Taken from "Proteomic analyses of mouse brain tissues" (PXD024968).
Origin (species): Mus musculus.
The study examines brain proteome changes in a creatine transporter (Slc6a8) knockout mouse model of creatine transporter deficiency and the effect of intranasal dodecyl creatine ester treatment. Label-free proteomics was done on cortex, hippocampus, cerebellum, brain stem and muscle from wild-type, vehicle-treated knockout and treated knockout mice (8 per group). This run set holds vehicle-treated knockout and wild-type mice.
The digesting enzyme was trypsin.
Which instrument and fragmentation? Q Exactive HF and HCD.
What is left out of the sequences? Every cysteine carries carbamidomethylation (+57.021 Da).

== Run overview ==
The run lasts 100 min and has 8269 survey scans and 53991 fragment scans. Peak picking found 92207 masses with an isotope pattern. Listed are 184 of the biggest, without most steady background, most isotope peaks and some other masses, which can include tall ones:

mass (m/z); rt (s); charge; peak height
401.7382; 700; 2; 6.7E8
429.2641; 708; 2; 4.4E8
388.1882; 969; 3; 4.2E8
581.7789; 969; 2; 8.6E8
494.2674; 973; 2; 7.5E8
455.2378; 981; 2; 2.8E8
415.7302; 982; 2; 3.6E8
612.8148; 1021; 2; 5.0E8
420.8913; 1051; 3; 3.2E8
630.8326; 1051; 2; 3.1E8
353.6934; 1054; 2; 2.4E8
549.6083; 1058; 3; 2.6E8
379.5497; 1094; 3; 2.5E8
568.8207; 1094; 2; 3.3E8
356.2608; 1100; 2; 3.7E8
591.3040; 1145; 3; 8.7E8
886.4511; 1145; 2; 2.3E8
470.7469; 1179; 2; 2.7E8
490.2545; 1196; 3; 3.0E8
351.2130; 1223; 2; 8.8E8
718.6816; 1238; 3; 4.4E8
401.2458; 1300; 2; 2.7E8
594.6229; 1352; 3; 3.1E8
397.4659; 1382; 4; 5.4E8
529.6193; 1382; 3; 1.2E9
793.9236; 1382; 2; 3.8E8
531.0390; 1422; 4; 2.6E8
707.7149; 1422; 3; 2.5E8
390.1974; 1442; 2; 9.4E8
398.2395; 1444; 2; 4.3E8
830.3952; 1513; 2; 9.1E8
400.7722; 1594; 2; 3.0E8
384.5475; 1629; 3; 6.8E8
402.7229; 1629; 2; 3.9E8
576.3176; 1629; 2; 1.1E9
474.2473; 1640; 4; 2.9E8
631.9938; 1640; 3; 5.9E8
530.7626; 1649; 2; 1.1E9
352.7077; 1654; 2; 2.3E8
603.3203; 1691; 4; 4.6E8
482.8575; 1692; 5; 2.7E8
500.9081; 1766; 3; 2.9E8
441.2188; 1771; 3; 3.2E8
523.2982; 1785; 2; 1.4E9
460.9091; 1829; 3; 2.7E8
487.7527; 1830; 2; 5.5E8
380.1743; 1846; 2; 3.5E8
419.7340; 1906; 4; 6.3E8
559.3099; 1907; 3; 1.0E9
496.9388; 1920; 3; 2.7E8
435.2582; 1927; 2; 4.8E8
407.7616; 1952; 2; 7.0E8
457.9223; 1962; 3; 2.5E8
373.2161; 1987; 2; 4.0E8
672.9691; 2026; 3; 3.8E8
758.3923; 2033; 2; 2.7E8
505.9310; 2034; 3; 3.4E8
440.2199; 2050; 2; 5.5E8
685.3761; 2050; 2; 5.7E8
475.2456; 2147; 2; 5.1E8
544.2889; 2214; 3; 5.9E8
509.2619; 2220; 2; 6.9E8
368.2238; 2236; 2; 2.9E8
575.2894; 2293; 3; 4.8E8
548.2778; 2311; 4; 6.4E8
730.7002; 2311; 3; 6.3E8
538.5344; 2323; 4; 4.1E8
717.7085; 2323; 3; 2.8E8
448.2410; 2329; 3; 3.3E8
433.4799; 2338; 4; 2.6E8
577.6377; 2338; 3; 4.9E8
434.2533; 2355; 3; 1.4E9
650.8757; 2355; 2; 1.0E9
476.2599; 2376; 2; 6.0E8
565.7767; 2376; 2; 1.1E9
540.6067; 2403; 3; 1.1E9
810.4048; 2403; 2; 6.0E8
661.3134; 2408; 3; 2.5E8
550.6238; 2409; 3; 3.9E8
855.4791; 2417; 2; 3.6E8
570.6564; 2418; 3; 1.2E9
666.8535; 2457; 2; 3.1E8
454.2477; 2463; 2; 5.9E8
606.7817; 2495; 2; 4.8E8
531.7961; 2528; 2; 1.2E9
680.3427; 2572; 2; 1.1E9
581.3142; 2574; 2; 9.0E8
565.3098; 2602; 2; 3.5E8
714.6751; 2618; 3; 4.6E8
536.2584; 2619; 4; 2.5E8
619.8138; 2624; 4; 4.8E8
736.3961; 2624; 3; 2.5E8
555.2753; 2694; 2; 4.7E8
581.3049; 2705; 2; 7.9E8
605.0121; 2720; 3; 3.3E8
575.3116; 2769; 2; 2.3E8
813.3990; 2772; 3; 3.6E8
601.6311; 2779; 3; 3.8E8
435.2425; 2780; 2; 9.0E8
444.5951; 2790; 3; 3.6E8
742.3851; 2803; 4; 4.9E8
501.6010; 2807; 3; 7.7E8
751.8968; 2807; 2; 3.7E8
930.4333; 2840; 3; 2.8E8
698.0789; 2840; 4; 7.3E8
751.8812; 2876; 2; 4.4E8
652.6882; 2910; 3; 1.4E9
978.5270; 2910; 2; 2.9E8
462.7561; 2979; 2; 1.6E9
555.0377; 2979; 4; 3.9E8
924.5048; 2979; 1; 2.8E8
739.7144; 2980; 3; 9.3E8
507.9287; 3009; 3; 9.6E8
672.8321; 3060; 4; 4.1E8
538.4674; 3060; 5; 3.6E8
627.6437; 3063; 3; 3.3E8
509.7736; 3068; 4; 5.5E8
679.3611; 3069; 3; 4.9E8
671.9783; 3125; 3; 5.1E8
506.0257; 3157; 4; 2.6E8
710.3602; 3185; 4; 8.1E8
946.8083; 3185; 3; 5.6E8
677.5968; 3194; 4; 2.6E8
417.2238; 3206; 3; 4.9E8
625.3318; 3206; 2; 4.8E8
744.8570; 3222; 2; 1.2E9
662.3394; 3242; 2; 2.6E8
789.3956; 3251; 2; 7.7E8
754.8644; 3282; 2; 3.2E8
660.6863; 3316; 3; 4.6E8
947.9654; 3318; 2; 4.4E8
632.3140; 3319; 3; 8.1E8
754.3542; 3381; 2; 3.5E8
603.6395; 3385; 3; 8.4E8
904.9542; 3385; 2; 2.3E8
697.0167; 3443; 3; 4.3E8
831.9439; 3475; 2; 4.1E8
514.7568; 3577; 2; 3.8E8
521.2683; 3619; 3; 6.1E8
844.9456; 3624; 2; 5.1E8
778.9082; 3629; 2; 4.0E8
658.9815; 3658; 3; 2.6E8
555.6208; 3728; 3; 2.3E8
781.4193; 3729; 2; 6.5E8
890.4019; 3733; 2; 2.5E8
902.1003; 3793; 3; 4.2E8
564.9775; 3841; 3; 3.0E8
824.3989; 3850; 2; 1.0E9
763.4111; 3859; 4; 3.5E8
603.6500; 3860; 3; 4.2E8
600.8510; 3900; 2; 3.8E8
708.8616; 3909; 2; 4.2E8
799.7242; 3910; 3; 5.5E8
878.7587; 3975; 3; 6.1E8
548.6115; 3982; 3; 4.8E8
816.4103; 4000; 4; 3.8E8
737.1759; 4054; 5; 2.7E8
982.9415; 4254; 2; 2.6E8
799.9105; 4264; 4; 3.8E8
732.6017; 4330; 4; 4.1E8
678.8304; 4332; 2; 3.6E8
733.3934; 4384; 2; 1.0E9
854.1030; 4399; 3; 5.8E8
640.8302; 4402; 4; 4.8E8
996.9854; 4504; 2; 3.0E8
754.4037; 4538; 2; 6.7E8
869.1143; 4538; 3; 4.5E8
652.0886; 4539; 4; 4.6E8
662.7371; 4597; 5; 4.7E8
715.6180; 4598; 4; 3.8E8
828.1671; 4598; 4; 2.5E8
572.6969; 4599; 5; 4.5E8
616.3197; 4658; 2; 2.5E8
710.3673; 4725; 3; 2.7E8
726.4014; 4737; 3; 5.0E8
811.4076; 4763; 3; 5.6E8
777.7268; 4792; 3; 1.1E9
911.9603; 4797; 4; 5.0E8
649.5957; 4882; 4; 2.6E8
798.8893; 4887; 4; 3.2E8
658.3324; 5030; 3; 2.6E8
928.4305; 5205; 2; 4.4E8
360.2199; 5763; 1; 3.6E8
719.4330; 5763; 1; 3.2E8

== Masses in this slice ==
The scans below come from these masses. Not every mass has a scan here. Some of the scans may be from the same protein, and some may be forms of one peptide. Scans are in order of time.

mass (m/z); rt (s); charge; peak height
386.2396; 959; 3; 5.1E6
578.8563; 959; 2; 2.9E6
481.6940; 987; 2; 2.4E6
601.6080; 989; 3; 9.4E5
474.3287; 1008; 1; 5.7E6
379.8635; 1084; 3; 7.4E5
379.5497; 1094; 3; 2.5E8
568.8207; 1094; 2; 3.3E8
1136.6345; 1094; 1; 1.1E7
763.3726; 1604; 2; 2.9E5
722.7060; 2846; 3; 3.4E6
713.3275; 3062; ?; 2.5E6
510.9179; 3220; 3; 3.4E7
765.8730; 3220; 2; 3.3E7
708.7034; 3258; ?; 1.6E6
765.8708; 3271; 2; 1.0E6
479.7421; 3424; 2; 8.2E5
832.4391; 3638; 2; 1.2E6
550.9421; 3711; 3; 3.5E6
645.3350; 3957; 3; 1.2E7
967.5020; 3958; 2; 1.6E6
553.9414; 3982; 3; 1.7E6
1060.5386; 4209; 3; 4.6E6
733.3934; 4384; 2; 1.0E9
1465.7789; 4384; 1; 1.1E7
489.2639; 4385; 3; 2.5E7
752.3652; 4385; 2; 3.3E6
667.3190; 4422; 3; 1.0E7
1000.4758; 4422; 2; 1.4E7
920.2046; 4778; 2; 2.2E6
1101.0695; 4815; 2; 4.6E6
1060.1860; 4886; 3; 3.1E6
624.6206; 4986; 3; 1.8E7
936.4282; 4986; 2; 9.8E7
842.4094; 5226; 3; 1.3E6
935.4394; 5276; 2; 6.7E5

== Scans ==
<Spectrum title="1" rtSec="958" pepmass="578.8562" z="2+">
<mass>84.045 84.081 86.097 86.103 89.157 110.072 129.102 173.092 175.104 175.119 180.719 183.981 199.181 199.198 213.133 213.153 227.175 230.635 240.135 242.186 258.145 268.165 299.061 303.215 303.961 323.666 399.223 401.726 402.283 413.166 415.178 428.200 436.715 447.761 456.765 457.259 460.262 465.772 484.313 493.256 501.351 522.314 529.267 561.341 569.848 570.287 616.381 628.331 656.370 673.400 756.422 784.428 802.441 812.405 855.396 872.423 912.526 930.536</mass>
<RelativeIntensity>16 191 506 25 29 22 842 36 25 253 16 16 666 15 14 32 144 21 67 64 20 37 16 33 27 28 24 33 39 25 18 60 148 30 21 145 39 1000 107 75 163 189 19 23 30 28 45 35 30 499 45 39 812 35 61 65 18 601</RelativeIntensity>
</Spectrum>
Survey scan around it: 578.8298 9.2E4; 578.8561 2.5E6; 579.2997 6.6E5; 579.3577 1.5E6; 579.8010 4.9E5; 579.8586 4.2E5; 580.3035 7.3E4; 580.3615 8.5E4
Peptide: LIKEGDVVKR
Estimated confidence: high, 99%
Source protein: ATP synthase F(1) complex subunit alpha, mitochondrial (Atp5f1a, Q03265)
What each peak is:
175.119: y1+
303.215: y2+
402.283: y3+
501.351: y4+
616.381: y5+
673.400: y6+
802.441: y7+
401.726: y7++
930.536: y8+
465.772: y8++
522.314: y9++
227.175: b2+
484.313: b4+
784.428: y7-H2O+
912.526: y8-H2O+
456.765: y8-H2O++
457.259: y8-NH3++
199.181: a2+
569.848: p-H2O++
240.135: internal KE-H2O
242.186: internal IK
258.145: internal KE
84.045: immonium E-H2O
84.081: immonium K-NH3
86.097: immonium L/I

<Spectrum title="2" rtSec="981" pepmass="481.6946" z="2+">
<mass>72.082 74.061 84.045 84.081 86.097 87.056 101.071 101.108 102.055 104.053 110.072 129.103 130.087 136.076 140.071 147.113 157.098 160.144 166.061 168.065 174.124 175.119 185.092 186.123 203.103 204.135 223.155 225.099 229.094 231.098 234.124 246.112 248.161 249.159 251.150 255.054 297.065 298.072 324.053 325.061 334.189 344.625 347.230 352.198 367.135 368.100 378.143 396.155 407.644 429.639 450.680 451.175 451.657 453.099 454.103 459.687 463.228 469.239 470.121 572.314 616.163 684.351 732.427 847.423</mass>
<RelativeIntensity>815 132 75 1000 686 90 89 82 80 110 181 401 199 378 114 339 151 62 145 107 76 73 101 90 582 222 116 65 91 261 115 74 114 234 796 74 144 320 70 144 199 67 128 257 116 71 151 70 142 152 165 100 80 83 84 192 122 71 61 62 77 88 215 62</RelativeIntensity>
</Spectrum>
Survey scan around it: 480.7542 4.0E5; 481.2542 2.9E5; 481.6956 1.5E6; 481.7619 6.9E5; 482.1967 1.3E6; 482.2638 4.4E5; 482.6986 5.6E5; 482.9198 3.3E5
Peptide: VGNEYVTK and an iron(III) ion in place of three protons (+52.911 Da), position not fixed by the fragments
Estimated confidence: medium, 70%
Close rivals: none of these, very low, 30%
Source protein: Myosin-4 (Myh4, Q5SX39) (or a close relative), if the peptide is right
What each peak is:
147.113: y1+
248.161: y2+
347.230: y3+
157.098: b2+
453.099: b4+
616.163: b5+
130.087: y1-NH3+
129.103: a2+
72.082: immonium V
74.061: immonium T
84.081: immonium K-NH3
87.056: immonium N
101.108: immonium K
136.076: immonium Y

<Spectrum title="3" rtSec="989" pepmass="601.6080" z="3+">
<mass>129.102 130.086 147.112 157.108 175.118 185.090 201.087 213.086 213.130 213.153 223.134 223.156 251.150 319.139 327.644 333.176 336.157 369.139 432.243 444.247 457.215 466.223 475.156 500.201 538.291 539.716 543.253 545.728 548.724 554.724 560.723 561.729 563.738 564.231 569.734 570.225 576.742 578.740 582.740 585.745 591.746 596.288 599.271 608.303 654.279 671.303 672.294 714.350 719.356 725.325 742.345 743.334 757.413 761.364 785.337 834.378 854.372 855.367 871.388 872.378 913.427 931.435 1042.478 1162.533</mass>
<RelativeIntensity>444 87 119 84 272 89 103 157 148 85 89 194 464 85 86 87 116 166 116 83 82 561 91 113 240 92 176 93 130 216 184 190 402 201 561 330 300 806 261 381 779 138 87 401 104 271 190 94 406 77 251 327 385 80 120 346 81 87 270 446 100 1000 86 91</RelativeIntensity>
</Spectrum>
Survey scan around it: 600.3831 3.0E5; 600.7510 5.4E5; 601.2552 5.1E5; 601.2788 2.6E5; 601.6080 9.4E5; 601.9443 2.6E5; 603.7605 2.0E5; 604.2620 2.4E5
Peptide: QREEQ[Deamidated]AEPDGTEVADK
Estimated confidence: low, 50%
Close rivals: QREEQAEPDGTEVADK via the M+1 peak, low, 40%; Q[Deamidated]REEQAEPDGTEVADK, very low, 10%
Source protein: Myosin-4 (Myh4, Q5SX39) (or a close relative)
What each peak is (top candidate):
147.112: y1+
333.176: y3+
432.243: y4+
719.356: y7+
834.378: y8+
931.435: y9+
466.223: y9++
543.253: b4+
672.294: b5+
743.334: b6+
872.378: b7+
129.102: y1-H2O+
130.086: y1-NH3+
913.427: y9-H2O+
457.215: y9-H2O++
1042.478: y10-H2O+
654.279: b5-H2O+
327.644: b5-H2O++
725.325: b6-H2O+
854.372: b7-H2O+
500.201: internal PDGTE
855.367: b7-H2O+ 13C

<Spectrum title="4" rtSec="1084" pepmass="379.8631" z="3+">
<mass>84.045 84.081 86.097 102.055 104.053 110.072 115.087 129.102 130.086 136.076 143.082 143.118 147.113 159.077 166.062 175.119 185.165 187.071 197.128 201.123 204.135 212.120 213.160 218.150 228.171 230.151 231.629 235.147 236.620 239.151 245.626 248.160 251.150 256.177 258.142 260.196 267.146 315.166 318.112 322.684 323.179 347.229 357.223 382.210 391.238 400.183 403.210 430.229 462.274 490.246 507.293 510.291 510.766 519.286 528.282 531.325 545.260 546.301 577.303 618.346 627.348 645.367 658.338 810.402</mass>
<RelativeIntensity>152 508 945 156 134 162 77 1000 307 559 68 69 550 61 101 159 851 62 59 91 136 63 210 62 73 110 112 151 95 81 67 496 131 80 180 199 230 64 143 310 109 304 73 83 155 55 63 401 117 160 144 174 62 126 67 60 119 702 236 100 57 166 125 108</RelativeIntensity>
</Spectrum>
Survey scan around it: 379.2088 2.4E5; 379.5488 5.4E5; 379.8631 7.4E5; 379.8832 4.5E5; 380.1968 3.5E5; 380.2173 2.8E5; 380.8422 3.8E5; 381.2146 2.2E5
Peptide: VRM[Oxidation]SADAMLK
Estimated confidence: high, 99%
Source protein: Troponin I, fast skeletal muscle (Tnni2, P13412)
What each peak is:
147.113: y1+
260.196: y2+
391.238: y3+
462.274: y4+
577.303: y5+
256.177: b2+
403.210: b3+
490.246: b4+
245.626: b4++
129.102: y1-H2O+
130.086: y1-NH3+
239.151: b2-NH3+
236.620: b4-H2O++
318.112: internal DAM
84.081: immonium K-NH3
86.097: immonium L/I
104.053: immonium M
Further peaks fit a co-eluting peptide: VKVGNEYVTK, 3+, precursor 379.55. Ions: b2+ 228.171, y2+ 248.160, y3+ 347.229, y4+ 510.291, b6+ 627.348, y7+ 810.402

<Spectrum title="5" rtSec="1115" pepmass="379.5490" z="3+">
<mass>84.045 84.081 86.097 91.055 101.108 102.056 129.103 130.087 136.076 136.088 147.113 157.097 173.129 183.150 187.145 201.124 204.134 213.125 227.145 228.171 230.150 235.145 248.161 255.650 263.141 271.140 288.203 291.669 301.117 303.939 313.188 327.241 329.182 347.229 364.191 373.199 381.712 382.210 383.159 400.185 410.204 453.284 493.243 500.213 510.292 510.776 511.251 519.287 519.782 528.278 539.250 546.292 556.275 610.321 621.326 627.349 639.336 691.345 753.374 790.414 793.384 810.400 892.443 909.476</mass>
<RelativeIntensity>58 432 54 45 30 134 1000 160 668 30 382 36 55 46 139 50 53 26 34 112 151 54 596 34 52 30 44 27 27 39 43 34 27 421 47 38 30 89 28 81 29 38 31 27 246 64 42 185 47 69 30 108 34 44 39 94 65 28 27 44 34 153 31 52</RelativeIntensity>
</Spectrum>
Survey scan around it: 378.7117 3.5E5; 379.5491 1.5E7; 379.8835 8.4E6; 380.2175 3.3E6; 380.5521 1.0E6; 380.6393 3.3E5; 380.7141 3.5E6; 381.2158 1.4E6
Peptide: VKVGNEYVTK
Estimated confidence: high, 99%
Source protein: Myosin-4 (Myh4, Q5SX39) (or a close relative)
What each peak is:
147.113: y1+
248.161: y2+
347.229: y3+
510.292: y4+
255.650: y4++
639.336: y5+
753.374: y6+
810.400: y7+
909.476: y8+
519.287: y9++
228.171: b2+
327.241: b3+
627.349: b6+
790.414: b7+
129.103: y1-H2O+
130.087: y1-NH3+
230.150: y2-H2O+
621.326: y5-H2O+
793.384: y7-NH3+
892.443: y8-NH3+
510.776: y9-NH3++
610.321: b6-NH3+
157.097: internal VG
173.129: internal VT-CO
201.124: internal VT
235.145: internal YV-CO
263.141: internal YV
271.140: internal VGN
301.117: internal GNE
364.191: internal YVT
400.185: internal VGNE
84.045: immonium E-H2O
84.081: immonium K-NH3
101.108: immonium K
102.056: immonium E
136.076: immonium Y

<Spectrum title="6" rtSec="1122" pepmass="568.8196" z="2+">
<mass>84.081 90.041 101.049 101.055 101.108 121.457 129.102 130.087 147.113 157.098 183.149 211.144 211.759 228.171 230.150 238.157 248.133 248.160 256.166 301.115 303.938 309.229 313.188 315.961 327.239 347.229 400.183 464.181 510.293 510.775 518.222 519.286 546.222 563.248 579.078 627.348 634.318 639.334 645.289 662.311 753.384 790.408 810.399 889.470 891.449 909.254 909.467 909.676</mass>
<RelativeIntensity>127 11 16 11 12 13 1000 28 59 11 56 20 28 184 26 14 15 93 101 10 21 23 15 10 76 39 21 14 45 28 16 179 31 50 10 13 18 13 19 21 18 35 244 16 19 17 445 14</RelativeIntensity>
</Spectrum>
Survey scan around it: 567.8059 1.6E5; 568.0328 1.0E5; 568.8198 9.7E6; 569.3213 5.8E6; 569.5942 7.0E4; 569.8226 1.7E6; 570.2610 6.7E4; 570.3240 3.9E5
The same neutral mass as scan 5, at another charge and at about the same time. The peaks in common include that scan's y2+, y3+, y4+, y5+, y6+, y7+, y8+ and y9++.
Peptide: VKVGNEYVTK
Estimated confidence: high, 99%
Source protein: Myosin-4 (Myh4, Q5SX39) (or a close relative)
What each peak is:
147.113: y1+
248.160: y2+
347.229: y3+
510.293: y4+
639.334: y5+
753.384: y6+
810.399: y7+
909.467: y8+
519.286: y9++
228.171: b2+
327.239: b3+
627.348: b6+
790.408: b7+
889.470: b8+
129.102: y1-H2O+
130.087: y1-NH3+
230.150: y2-H2O+
891.449: y8-H2O+
510.775: y9-NH3++
211.144: b2-NH3+
309.229: b3-H2O+
157.098: internal VG
301.115: internal GNE
400.183: internal VGNE
464.181: internal GNEY
84.081: immonium K-NH3
101.108: immonium K

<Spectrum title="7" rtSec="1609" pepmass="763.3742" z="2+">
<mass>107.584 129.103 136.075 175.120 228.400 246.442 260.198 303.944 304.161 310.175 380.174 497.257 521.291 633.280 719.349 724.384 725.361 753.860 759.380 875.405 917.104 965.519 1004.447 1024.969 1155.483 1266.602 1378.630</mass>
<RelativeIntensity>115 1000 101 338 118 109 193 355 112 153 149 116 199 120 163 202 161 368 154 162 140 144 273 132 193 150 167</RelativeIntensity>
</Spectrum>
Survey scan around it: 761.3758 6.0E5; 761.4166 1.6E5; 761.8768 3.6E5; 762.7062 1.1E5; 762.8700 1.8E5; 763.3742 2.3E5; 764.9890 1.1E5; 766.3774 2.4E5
Peptide: RVQHELEEAEER via the M+1 peak
Estimated confidence: fairly high, 90%
Source protein: a variant or close relative of Myosin-4 (Myh4, Q5SX39)
What each peak is:
175.120: y1+
304.161: y2+
633.280: y5+
875.405: y7+
1004.447: y8+
521.291: b4+
753.860: p-H2O++

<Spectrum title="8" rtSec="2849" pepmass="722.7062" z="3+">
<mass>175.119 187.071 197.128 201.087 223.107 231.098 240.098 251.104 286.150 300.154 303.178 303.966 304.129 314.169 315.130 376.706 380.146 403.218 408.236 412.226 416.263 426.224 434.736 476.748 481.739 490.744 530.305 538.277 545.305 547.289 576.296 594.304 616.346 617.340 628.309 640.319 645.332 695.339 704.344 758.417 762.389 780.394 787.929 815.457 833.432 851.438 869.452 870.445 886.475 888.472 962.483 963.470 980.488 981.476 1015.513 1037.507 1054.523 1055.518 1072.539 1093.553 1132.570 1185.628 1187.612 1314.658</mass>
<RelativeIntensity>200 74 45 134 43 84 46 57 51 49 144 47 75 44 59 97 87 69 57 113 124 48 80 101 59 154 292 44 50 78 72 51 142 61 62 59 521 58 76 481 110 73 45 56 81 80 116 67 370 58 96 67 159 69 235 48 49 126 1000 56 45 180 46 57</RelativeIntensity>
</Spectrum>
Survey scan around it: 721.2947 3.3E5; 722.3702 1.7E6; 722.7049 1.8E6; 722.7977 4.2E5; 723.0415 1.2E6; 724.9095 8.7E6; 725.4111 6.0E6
Peptide: KKHADTVAELGEQIDNLQR via the M+1 peak
Estimated confidence: medium, 65%
Close rivals: none of these, very low, 35%
Source protein: a variant or close relative of Myosin-4 (Myh4, Q5SX39), if the peptide is right
What each peak is:
175.119: y1+
303.178: y2+
416.263: y3+
530.305: y4+
645.332: y5+
758.417: y6+
886.475: y7+
1015.513: y8+
1072.539: y9+
1185.628: y10+
1314.658: y11+
286.150: y2-NH3+
628.309: y5-NH3+
869.452: y7-NH3+
434.736: y7-H2O++
1054.523: y9-H2O+
1055.518: y9-NH3+
187.071: internal AD
201.087: internal AE
300.154: internal VAE
314.169: internal AEL
315.130: internal GEQ

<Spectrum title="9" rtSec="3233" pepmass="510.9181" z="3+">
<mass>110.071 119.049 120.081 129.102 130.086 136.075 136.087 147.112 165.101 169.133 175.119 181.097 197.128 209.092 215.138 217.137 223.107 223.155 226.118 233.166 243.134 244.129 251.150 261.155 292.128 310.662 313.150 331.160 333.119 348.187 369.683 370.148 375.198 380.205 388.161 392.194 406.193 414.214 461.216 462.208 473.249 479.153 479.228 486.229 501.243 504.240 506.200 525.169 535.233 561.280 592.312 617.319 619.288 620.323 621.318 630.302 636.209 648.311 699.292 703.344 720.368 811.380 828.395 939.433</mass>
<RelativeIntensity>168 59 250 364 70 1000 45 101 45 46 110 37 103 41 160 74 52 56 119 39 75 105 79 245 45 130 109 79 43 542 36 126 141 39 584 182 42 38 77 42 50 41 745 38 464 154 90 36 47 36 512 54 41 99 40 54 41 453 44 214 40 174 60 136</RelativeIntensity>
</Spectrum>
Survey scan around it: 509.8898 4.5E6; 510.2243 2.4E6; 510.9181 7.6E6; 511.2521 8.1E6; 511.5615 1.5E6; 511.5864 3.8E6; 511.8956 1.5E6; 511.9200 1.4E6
Peptide: SYHIFYQIMSNK
Estimated confidence: high, 99%
Source protein: Myosin-4 (Myh4, Q5SX39) (or a close relative)
What each peak is:
147.112: y1+
261.155: y2+
348.187: y3+
479.228: y4+
592.312: y5+
720.368: y6+
388.161: b3+
501.243: b4+
648.311: b5+
811.380: b6+
406.193: b6++
939.433: b7+
129.102: y1-H2O+
130.086: y1-NH3+
244.129: y2-NH3+
331.160: y3-NH3+
461.216: y4-H2O+
703.344: y6-NH3+
370.148: b3-H2O+
630.302: b5-H2O+
223.107: a2+
473.249: a4+
223.155: internal HI-CO
251.150: internal HI
292.128: internal YQ
333.119: internal MSN
414.214: internal YHI
561.280: internal YHIF
110.071: immonium H
120.081: immonium F
136.075: immonium Y

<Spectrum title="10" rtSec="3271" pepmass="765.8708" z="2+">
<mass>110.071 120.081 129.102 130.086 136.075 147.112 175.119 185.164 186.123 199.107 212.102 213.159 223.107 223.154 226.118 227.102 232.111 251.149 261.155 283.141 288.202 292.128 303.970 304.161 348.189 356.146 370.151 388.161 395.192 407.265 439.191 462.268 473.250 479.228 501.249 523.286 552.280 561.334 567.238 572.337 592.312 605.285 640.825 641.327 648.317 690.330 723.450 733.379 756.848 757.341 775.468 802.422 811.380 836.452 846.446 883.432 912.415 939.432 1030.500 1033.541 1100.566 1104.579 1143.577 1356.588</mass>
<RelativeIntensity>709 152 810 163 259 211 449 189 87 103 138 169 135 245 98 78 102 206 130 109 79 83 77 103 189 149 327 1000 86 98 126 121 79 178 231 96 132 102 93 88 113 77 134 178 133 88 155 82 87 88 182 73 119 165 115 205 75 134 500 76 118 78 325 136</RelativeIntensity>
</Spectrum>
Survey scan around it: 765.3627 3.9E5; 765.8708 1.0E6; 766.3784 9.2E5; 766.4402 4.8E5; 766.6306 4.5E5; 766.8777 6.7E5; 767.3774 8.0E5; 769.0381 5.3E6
The same neutral mass as scan 9, at another charge. Shared peaks include that scan's b5+, b6+, b7+, y1+, y2+, y3+, y4+ and y5+.
Peptide: SYHIFYQIMSNK
Estimated confidence: high, 99%
Source protein: Myosin-4 (Myh4, Q5SX39) (or a close relative)
What each peak is:
147.112: y1+
261.155: y2+
348.189: y3+
479.228: y4+
592.312: y5+
883.432: y7+
1030.500: y8+
1143.577: y9+
640.825: y10++
388.161: b3+
501.249: b4+
648.317: b5+
811.380: b6+
939.432: b7+
129.102: y1-H2O+
130.086: y1-NH3+
370.151: b3-H2O+
223.107: a2+
473.250: a4+
223.154: internal HI-CO
251.149: internal HI
292.128: internal YQ
552.280: internal IFYQ
110.071: immonium H
120.081: immonium F
136.075: immonium Y
641.327: y10++ 13C

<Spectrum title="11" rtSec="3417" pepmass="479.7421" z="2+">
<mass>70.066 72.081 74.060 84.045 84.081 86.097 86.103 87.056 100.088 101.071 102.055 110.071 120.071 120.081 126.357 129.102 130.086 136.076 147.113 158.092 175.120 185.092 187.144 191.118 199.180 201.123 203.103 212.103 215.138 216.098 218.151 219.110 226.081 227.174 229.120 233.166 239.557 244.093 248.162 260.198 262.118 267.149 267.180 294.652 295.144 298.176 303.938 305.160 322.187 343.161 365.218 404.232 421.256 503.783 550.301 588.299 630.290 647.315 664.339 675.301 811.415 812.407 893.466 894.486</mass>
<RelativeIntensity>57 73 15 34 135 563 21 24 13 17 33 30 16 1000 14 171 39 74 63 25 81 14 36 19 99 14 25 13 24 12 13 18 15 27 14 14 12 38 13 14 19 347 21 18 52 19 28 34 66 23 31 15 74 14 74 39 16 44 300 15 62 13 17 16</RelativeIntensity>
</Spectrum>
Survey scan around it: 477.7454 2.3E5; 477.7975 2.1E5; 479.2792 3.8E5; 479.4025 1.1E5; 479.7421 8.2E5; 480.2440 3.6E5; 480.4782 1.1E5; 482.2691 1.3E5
Peptide: FFNEVFR
Estimated confidence: high, 99%
Source protein: Carnitine O-palmitoyltransferase 2, mitochondrial (Cpt2, P52825)
What each peak is:
175.120: y1+
322.187: y2+
421.256: y3+
550.301: y4+
664.339: y5+
811.415: y6+
295.144: b2+
158.092: y1-NH3+
305.160: y2-NH3+
404.232: y3-NH3+
647.315: y5-NH3+
267.149: a2+
201.123: internal EV-CO
216.098: internal NE-CO
226.081: internal NE-H2O
229.120: internal EV
244.093: internal NE
262.118: internal FN
343.161: internal NEV
72.081: immonium V
84.045: immonium E-H2O
87.056: immonium N
102.055: immonium E
120.081: immonium F

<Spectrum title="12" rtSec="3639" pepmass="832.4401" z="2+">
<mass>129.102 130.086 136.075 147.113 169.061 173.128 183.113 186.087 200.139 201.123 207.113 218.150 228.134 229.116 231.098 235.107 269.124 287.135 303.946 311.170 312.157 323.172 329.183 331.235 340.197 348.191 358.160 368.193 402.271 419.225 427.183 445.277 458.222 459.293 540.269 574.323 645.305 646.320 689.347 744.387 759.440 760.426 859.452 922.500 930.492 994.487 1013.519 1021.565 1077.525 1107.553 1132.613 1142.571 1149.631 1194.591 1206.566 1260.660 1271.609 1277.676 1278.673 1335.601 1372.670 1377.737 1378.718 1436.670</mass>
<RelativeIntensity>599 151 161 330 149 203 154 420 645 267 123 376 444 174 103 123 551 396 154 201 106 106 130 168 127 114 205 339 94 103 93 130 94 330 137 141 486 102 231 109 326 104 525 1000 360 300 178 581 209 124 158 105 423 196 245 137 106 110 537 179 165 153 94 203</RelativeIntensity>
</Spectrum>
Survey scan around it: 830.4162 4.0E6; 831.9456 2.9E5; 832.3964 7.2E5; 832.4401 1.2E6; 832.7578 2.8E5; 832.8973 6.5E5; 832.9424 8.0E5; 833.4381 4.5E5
Peptide: GQTVQ[Deamidated]QVYNSVGALAK
Estimated confidence: fairly high, 90%
Close rivals: GQTVQQVYNSVGALAK via the M+1 peak, very low, 5%
Source protein: Myosin-4 (Myh4, Q5SX39) (or a close relative)
What each peak is (top candidate):
147.113: y1+
218.150: y2+
331.235: y3+
402.271: y4+
459.293: y5+
759.440: y8+
922.500: y9+
1021.565: y10+
1149.631: y11+
1278.673: y12+
1377.737: y13+
186.087: b2+
287.135: b3+
129.102: y1-H2O+
130.086: y1-NH3+
200.139: y2-H2O+
201.123: y2-NH3+
1260.660: y12-H2O+
169.061: b2-NH3+
269.124: b3-H2O+
368.193: b4-H2O+
228.134: internal QV
229.116: internal VQ[Deamidated]
311.170: internal QTV-H2O
329.183: internal QTV
458.222: internal QTVQ[Deamidated]
136.075: immonium Y

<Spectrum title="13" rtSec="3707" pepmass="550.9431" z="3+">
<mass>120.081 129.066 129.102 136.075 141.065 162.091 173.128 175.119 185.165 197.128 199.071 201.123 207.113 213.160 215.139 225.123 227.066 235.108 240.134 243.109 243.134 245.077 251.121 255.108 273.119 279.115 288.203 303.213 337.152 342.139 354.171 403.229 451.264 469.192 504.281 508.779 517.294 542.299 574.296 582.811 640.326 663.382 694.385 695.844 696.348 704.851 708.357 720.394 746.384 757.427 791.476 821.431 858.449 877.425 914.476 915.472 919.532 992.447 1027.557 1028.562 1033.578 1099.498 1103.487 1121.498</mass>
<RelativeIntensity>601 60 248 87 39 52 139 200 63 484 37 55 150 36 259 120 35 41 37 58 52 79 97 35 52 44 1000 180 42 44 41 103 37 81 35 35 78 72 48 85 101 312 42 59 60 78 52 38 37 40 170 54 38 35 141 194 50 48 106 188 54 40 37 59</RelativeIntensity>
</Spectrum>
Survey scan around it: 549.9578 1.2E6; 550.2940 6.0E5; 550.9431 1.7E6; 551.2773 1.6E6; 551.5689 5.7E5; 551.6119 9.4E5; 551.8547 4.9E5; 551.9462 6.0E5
Peptide: ELEDMNQKLFDLR
Estimated confidence: high, 99%
Source protein: Troponin I, fast skeletal muscle (Tnni2, P13412)
What each peak is:
175.119: y1+
288.203: y2+
403.229: y3+
663.382: y5+
791.476: y6+
919.532: y7+
1033.578: y8+
517.294: y8++
582.811: y9++
640.326: y10++
704.851: y11++
243.134: b2+
451.264: y7-H2O++
508.779: y8-NH3++
574.296: y9-NH3++
695.844: y11-H2O++
225.123: b2-H2O+
354.171: b3-H2O+
469.192: b4-H2O+
215.139: a2+
227.066: internal ED-H2O
243.109: internal NQ
245.077: internal ED
504.281: internal KLFD
120.081: immonium F
696.348: y11-H2O++ 13C

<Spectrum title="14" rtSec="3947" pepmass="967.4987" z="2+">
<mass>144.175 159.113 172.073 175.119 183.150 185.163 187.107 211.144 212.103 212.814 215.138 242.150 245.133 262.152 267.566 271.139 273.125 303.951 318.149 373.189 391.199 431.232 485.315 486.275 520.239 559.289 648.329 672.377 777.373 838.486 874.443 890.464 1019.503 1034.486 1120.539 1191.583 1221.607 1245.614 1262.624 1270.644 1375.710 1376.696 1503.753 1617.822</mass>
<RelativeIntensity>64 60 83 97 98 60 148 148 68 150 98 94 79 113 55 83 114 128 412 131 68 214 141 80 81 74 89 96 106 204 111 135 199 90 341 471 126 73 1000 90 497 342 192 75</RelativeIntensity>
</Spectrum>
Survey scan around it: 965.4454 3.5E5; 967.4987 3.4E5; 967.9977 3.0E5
Peptide: SVMLQIAATELEKEESR
Estimated confidence: high, 99%
Source protein: Troponin I, fast skeletal muscle (Tnni2, P13412)
What each peak is:
175.119: y1+
262.152: y2+
391.199: y3+
520.239: y4+
648.329: y5+
777.373: y6+
890.464: y7+
1019.503: y8+
1120.539: y9+
1191.583: y10+
1262.624: y11+
1375.710: y12+
1503.753: y13+
874.443: y15++
187.107: b2+
318.149: b3+
431.232: b4+
559.289: b5+
672.377: b6+
373.189: y3-H2O+
1245.614: y11-NH3+
159.113: a2+
242.150: internal LQ
245.133: internal ML
486.275: internal MLQI

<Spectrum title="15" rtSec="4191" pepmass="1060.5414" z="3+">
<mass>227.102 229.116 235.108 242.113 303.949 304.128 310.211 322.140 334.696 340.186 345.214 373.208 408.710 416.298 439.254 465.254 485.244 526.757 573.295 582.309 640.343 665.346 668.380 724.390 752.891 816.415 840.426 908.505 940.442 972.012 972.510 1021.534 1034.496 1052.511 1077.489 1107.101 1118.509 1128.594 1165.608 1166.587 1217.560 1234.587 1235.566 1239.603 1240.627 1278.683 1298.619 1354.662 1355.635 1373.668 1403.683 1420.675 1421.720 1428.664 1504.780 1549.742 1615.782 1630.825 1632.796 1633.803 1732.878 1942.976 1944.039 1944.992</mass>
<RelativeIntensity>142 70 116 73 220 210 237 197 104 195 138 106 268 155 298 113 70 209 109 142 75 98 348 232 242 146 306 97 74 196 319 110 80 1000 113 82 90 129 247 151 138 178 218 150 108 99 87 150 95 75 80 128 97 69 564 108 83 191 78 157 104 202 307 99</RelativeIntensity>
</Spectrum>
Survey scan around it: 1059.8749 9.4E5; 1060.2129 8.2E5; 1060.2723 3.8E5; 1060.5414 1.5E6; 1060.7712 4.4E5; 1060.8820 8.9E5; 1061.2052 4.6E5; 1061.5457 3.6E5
Peptide: no peptide assigned

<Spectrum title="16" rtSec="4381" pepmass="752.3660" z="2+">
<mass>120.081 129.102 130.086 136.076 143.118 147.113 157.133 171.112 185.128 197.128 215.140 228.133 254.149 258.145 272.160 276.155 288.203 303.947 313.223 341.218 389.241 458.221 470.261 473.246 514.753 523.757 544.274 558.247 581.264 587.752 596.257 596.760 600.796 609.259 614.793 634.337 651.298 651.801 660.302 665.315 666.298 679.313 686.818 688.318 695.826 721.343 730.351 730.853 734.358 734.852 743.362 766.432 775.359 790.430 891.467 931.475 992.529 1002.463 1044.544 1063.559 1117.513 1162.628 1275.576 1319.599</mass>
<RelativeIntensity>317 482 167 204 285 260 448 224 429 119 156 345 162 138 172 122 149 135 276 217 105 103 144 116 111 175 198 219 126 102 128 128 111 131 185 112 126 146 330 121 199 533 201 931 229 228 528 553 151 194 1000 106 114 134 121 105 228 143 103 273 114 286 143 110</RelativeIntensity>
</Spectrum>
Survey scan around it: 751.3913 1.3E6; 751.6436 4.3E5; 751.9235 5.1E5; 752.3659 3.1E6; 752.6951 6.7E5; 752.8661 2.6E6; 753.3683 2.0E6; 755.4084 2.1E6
Peptide: unassigned

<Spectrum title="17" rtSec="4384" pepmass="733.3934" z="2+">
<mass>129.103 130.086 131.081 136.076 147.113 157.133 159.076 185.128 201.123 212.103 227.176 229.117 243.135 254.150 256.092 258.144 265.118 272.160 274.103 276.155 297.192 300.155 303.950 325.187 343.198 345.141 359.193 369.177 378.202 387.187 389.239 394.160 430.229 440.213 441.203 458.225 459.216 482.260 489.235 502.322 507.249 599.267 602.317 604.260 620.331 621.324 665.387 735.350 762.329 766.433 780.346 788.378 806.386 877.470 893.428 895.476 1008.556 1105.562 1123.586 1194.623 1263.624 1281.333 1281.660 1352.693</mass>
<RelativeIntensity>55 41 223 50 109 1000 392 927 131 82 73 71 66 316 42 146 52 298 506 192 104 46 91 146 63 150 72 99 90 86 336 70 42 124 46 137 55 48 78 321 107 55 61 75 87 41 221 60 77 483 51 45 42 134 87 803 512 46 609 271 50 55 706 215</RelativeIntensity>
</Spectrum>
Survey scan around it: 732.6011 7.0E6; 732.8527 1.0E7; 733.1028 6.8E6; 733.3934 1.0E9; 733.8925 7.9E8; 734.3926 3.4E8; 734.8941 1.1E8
Peptide: LASADIETYLLEK
Estimated confidence: high, 99%
Source protein: Myosin-4 (Myh4, Q5SX39) (or a close relative)
What each peak is:
147.113: y1+
276.155: y2+
389.239: y3+
502.322: y4+
665.387: y5+
766.433: y6+
895.476: y7+
1008.556: y8+
1123.586: y9+
1194.623: y10+
1281.660: y11+
1352.693: y12+
185.128: b2+
272.160: b3+
343.198: b4+
458.225: b5+
129.103: y1-H2O+
130.086: y1-NH3+
258.144: y2-H2O+
877.470: y7-H2O+
254.150: b3-H2O+
325.187: b4-H2O+
440.213: b5-H2O+
157.133: a2+
430.229: a5+
131.081: internal AS-CO
159.076: internal AS
201.123: internal DI-CO
227.176: internal LL
229.117: internal DI
243.135: internal IE
256.092: internal SAD-H2O
265.118: internal TY
274.103: internal SAD
300.155: internal ADI
345.141: internal ASAD
378.202: internal TYL
387.187: internal SADI
394.160: internal ETY
136.076: immonium Y

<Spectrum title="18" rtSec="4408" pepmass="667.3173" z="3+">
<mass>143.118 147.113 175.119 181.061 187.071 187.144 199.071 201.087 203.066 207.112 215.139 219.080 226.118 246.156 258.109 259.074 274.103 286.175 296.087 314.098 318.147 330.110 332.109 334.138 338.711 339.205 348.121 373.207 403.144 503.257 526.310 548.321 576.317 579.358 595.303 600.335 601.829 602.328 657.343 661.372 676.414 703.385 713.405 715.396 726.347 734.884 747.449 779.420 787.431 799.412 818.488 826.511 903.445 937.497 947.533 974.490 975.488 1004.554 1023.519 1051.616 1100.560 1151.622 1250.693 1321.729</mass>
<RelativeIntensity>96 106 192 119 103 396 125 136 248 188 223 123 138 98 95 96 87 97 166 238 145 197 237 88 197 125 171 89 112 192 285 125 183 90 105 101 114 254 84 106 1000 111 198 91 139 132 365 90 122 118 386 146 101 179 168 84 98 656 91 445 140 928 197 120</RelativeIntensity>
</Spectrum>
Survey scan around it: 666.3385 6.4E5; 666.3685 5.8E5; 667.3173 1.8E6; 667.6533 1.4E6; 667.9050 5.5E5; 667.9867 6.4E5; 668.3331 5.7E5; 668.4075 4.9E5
Peptide: [Acetyl]-SSDAEM[Oxidation]AVFGEAAPYLRK
Estimated confidence: high, 99%
Source protein: Myosin-4 (Myh4, Q5SX39) (or a close relative)
What each peak is:
147.113: y1+
579.358: y4+
676.414: y5+
338.711: y5++
747.449: y6+
818.488: y7+
947.533: y8+
1004.554: y9+
1151.622: y10+
576.317: y10++
1250.693: y11+
1321.729: y12+
661.372: y12++
734.884: y13++
799.412: y14++
332.109: b3+
403.144: b4+
199.071: b2-H2O+
314.098: b3-H2O+
187.071: internal DA
201.087: internal AE
203.066: internal SD
219.080: internal M[Oxidation]A
258.109: internal GEA
274.103: internal SDA
318.147: internal M[Oxidation]AV
330.110: internal AEM[Oxidation]-H2O
334.138: internal FGE
348.121: internal AEM[Oxidation]

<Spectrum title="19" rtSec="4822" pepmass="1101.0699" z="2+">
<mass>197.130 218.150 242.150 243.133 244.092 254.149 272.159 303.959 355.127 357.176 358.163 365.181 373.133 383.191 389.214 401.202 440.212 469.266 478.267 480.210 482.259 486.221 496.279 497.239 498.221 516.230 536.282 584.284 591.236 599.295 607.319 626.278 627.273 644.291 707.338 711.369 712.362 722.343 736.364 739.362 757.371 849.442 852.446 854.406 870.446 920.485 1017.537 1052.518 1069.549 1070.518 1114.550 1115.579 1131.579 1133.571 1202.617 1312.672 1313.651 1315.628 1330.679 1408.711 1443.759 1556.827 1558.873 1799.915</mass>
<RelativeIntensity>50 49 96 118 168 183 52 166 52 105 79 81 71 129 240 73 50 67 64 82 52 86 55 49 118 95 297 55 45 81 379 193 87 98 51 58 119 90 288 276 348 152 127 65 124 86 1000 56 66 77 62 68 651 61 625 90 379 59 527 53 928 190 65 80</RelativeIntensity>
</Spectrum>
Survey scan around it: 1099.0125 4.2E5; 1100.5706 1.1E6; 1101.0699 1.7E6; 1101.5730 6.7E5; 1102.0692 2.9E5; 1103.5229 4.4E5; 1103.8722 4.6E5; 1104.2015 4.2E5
Peptide: GTLEDQIIQANPALEAFGNAK via the M+1 peak
Estimated confidence: fairly high, 90%
Source protein: Myosin-7 (Myh7, Q91Z83) (or a close relative)
What each peak is:
218.150: y2+
389.214: y4+
536.282: y5+
607.319: y6+
736.364: y7+
849.442: y8+
920.485: y9+
1017.537: y10+
1131.579: y11+
1202.617: y12+
1330.679: y13+
1443.759: y14+
1556.827: y15+
1799.915: y17+
272.159: b3+
401.202: b4+
516.230: b5+
644.291: b6+
757.371: b7+
870.446: b8+
1069.549: b10+
1114.550: y11-NH3+
1312.672: y13-H2O+
1313.651: y13-NH3+
254.149: b3-H2O+
383.191: b4-H2O+
498.221: b5-H2O+
626.278: b6-H2O+
739.362: b7-H2O+
852.446: b8-H2O+
1052.518: b10-NH3+
242.150: internal QI
243.133: internal LE
244.092: internal DQ
355.127: internal EDQ-H2O
357.176: internal DQI
358.163: internal LED
373.133: internal EDQ
482.259: internal PALEA
486.221: internal LEDQ

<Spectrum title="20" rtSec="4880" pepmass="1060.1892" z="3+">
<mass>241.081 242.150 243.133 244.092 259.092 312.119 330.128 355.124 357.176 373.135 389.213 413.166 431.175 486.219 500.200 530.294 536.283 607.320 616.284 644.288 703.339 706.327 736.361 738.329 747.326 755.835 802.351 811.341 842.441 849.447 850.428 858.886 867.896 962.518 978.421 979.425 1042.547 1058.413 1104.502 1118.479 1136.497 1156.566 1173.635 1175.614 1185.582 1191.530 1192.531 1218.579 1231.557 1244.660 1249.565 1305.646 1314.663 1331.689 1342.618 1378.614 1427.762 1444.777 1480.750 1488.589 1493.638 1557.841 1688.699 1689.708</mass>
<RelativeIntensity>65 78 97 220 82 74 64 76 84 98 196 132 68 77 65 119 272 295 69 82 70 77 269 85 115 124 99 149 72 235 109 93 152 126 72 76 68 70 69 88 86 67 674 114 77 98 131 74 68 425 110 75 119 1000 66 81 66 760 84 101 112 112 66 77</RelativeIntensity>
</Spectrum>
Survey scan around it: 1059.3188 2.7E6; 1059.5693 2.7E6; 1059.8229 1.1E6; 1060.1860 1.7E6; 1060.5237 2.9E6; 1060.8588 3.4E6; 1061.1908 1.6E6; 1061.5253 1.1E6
Peptide: EEATSGKM[Oxidation]QGTLEDQIISANPLLEAFGNAK
Estimated confidence: high, 99%
Source protein: Myosin-4 (Myh4, Q5SX39) (or a close relative)
What each peak is:
389.213: y4+
536.283: y5+
607.320: y6+
736.361: y7+
849.447: y8+
962.518: y9+
530.294: y10++
1173.635: y11+
1244.660: y12+
1331.689: y13+
1444.777: y14+
1557.841: y15+
259.092: b2+
330.128: b3+
431.175: b4+
978.421: b9+
1136.497: b11+
1249.565: b12+
1378.614: b13+
1493.638: b14+
747.326: b14++
811.341: b15++
867.896: b16++
1042.547: y10-NH3+
1314.663: y13-NH3+
1427.762: y14-NH3+
241.081: b2-H2O+
312.119: b3-H2O+
413.166: b4-H2O+
500.200: b5-H2O+
1118.479: b11-H2O+
1231.557: b12-H2O+
616.284: b12-H2O++
738.329: b14-H2O++
802.351: b15-H2O++
858.886: b16-H2O++
1156.566: b22-H2O++
242.150: internal QI
243.133: internal LE
244.092: internal DQ
355.124: internal EDQ-H2O
357.176: internal DQI
373.135: internal EDQ
486.219: internal LEDQ
979.425: b9+ 13C

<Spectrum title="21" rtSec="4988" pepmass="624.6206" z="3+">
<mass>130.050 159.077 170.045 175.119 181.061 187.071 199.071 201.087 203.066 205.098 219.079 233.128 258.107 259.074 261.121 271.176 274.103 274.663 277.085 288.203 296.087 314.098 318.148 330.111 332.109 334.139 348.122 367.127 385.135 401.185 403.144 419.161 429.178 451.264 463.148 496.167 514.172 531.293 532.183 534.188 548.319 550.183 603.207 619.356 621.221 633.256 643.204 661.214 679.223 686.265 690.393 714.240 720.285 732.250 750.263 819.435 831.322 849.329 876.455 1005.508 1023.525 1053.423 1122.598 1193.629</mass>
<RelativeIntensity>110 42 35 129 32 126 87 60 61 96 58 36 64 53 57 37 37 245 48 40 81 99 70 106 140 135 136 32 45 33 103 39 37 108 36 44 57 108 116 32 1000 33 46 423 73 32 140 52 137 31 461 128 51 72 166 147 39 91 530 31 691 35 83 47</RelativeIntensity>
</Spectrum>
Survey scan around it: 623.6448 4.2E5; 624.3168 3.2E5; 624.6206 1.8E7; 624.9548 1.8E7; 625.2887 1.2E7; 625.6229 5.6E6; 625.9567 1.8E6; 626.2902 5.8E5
Relative to scan 18, this peptide measures about 128.09 Da lighter. The peaks in common include that scan's b3+ and b4+. Moved by the same mass, divided by the ion's charge: scan 18's y4+ to 451.264 (y3+ here), y5+ to 548.319 (y4+ here), y5++ to 274.663 (y4++ here), y6+ to 619.356 (y5+ here), y7+ to 690.393 (y6+ here).
Peptide: [Acetyl]-SSDAEM[Oxidation]AVFGEAAPYLR
Estimated confidence: high, 99%
Source protein: Myosin-4 (Myh4, Q5SX39) (or a close relative)
What each peak is:
175.119: y1+
288.203: y2+
451.264: y3+
548.319: y4+
274.663: y4++
619.356: y5+
690.393: y6+
819.435: y7+
876.455: y8+
1023.525: y9+
1122.598: y10+
1193.629: y11+
130.050: b1+
332.109: b3+
403.144: b4+
532.183: b5+
679.223: b6+
750.263: b7+
849.329: b8+
1053.423: b10+
271.176: y2-NH3+
531.293: y4-NH3+
1005.508: y9-H2O+
199.071: b2-H2O+
314.098: b3-H2O+
385.135: b4-H2O+
661.214: b6-H2O+
686.265: b7-CH4SO+
732.250: b7-H2O+
831.322: b8-H2O+
159.077: internal DA-CO
187.071: internal DA
201.087: internal AE
203.066: internal SD
205.098: internal FG
219.079: internal M[Oxidation]A
233.128: internal PY-CO
258.107: internal GEA
259.074: internal EM[Oxidation]-H2O
261.121: internal PY
274.103: internal SDA
277.085: internal EM[Oxidation]
318.148: internal M[Oxidation]AV
330.111: internal AEM[Oxidation]-H2O
334.139: internal FGE
348.122: internal AEM[Oxidation]
419.161: internal AEM[Oxidation]A
463.148: internal DAEM[Oxidation]

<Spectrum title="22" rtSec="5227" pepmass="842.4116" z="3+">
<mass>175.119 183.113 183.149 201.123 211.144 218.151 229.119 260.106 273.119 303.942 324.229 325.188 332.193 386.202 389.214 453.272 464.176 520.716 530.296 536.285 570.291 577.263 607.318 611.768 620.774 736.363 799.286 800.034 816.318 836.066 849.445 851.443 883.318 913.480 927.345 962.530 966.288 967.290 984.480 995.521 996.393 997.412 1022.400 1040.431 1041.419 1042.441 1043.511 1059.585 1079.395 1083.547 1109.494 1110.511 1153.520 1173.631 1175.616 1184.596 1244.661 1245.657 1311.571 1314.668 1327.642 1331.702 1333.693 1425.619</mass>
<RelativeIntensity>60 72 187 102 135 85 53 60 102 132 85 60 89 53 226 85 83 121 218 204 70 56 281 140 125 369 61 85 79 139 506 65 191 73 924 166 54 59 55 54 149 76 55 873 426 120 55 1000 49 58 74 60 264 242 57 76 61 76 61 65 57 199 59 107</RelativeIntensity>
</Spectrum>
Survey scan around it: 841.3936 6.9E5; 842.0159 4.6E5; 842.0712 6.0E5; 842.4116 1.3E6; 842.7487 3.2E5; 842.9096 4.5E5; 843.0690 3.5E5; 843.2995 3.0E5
Peptide: MQGTLEDQIIQANPLLEAFGNAK + an aluminium ion in place of three protons (+23.958 Da) (site open)
Estimated confidence: fairly high, 90%
Source protein: a variant or close relative of Myosin-4 (Myh4, Q5SX39)
What each peak is:
218.151: y2+
332.193: y3+
389.214: y4+
536.285: y5+
607.318: y6+
736.363: y7+
849.445: y8+
962.530: y9+
1059.585: y10+
530.296: y10++
1173.631: y11+
1244.661: y12+
260.106: b2+
799.286: b7+
927.345: b8+
1040.431: b9+
1153.520: b10+
201.123: y2-NH3+
183.149: internal PL-CO
211.144: internal PL
324.229: internal PLL
325.188: internal NPL
453.272: internal PLLE
1245.657: y12+ 13C

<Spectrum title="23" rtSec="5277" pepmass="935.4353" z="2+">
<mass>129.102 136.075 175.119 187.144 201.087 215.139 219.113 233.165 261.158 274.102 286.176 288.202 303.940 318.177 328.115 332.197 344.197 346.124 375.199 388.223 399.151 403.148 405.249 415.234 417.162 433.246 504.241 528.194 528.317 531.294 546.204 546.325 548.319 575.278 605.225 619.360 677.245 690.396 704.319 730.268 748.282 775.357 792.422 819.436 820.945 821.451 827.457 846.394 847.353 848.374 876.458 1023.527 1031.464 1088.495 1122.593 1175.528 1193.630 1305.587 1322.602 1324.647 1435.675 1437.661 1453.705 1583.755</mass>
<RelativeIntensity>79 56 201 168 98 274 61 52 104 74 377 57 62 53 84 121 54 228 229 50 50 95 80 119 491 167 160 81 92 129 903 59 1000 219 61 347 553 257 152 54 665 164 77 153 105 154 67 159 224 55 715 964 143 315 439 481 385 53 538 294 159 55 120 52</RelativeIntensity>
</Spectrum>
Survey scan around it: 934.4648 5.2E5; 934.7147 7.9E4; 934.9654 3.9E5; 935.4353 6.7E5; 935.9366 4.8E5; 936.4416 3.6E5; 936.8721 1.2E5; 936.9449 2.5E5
Peptide: [Acetyl]-SSDAEMAIFGEAAPYLR
Estimated confidence: high, 99%
Source protein: a variant or close relative of Myosin-4 (Myh4, Q5SX39)
What each peak is:
175.119: y1+
288.202: y2+
548.319: y4+
619.360: y5+
690.396: y6+
819.436: y7+
876.458: y8+
1023.527: y9+
403.148: b4+
847.353: b8+
531.294: y4-NH3+
274.102: internal SDA
332.197: internal AIF
136.075: immonium Y

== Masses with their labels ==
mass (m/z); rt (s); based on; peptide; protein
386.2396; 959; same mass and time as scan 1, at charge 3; LIKEGDVVKR; Atp5f1a
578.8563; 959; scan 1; LIKEGDVVKR; Atp5f1a
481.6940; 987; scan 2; VGNEYVTK and an iron(III) ion in place of three protons (+52.911 Da), position not fixed by the fragments (uncertain); Myh4 (or a close relative), if the peptide is right
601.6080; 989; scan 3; QREEQ[Deamidated]AEPDGTEVADK (modification uncertain); Myh4 (or a close relative)
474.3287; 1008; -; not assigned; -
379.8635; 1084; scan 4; VRM[Oxidation]SADAMLK; Tnni2
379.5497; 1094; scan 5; VKVGNEYVTK; Myh4 (or a close relative)
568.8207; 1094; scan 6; VKVGNEYVTK; Myh4 (or a close relative)
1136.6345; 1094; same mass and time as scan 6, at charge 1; VKVGNEYVTK; Myh4 (or a close relative)
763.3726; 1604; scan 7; RVQHELEEAEER via the M+1 peak; a variant or close relative of Myh4
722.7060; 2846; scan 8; KKHADTVAELGEQIDNLQR via the M+1 peak (uncertain); a variant or close relative of Myh4, if the peptide is right
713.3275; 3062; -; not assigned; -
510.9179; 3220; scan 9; SYHIFYQIMSNK; Myh4 (or a close relative)
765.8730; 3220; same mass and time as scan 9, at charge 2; SYHIFYQIMSNK; Myh4 (or a close relative)
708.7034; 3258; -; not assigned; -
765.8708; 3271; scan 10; SYHIFYQIMSNK; Myh4 (or a close relative)
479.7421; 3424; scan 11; FFNEVFR; Cpt2
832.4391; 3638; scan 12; GQTVQ[Deamidated]QVYNSVGALAK; Myh4 (or a close relative)
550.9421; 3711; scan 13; ELEDMNQKLFDLR; Tnni2
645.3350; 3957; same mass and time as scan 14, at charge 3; SVMLQIAATELEKEESR; Tnni2
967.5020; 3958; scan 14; SVMLQIAATELEKEESR; Tnni2
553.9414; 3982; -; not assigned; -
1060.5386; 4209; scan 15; not assigned; -
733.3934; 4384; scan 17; LASADIETYLLEK; Myh4 (or a close relative)
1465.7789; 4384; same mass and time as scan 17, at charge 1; LASADIETYLLEK; Myh4 (or a close relative)
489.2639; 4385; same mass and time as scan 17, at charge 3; LASADIETYLLEK; Myh4 (or a close relative)
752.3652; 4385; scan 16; not assigned; -
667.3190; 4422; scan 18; [Acetyl]-SSDAEM[Oxidation]AVFGEAAPYLRK; Myh4 (or a close relative)
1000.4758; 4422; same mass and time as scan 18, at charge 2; [Acetyl]-SSDAEM[Oxidation]AVFGEAAPYLRK; Myh4 (or a close relative)
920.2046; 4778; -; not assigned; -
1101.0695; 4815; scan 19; GTLEDQIIQANPALEAFGNAK via the M+1 peak; Myh7 (or a close relative)
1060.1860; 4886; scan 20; EEATSGKM[Oxidation]QGTLEDQIISANPLLEAFGNAK; Myh4 (or a close relative)
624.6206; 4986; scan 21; [Acetyl]-SSDAEM[Oxidation]AVFGEAAPYLR; Myh4 (or a close relative)
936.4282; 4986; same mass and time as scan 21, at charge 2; [Acetyl]-SSDAEM[Oxidation]AVFGEAAPYLR; Myh4 (or a close relative)
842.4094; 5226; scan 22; MQGTLEDQIIQANPLLEAFGNAK, carrying an aluminium ion in place of three protons (+23.958 Da) at an undetermined site; a variant or close relative of Myh4
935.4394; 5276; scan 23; [Acetyl]-SSDAEMAIFGEAAPYLR; a variant or close relative of Myh4

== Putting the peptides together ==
- Scans 3, 5, 6, 7, 9, 10, 12, 17, 18, 20, 21, 22 and 23: 11 peptides of Myosin-4 (Myh4, Q5SX39) or of its close relatives. Scans 2 and 8 may belong here too.
- Scans 4, 13 and 14: 3 peptides of Troponin I, fast skeletal muscle (Tnni2, P13412). These scans cover residues 20-36, 92-104 and 115-124 of its 182 residues.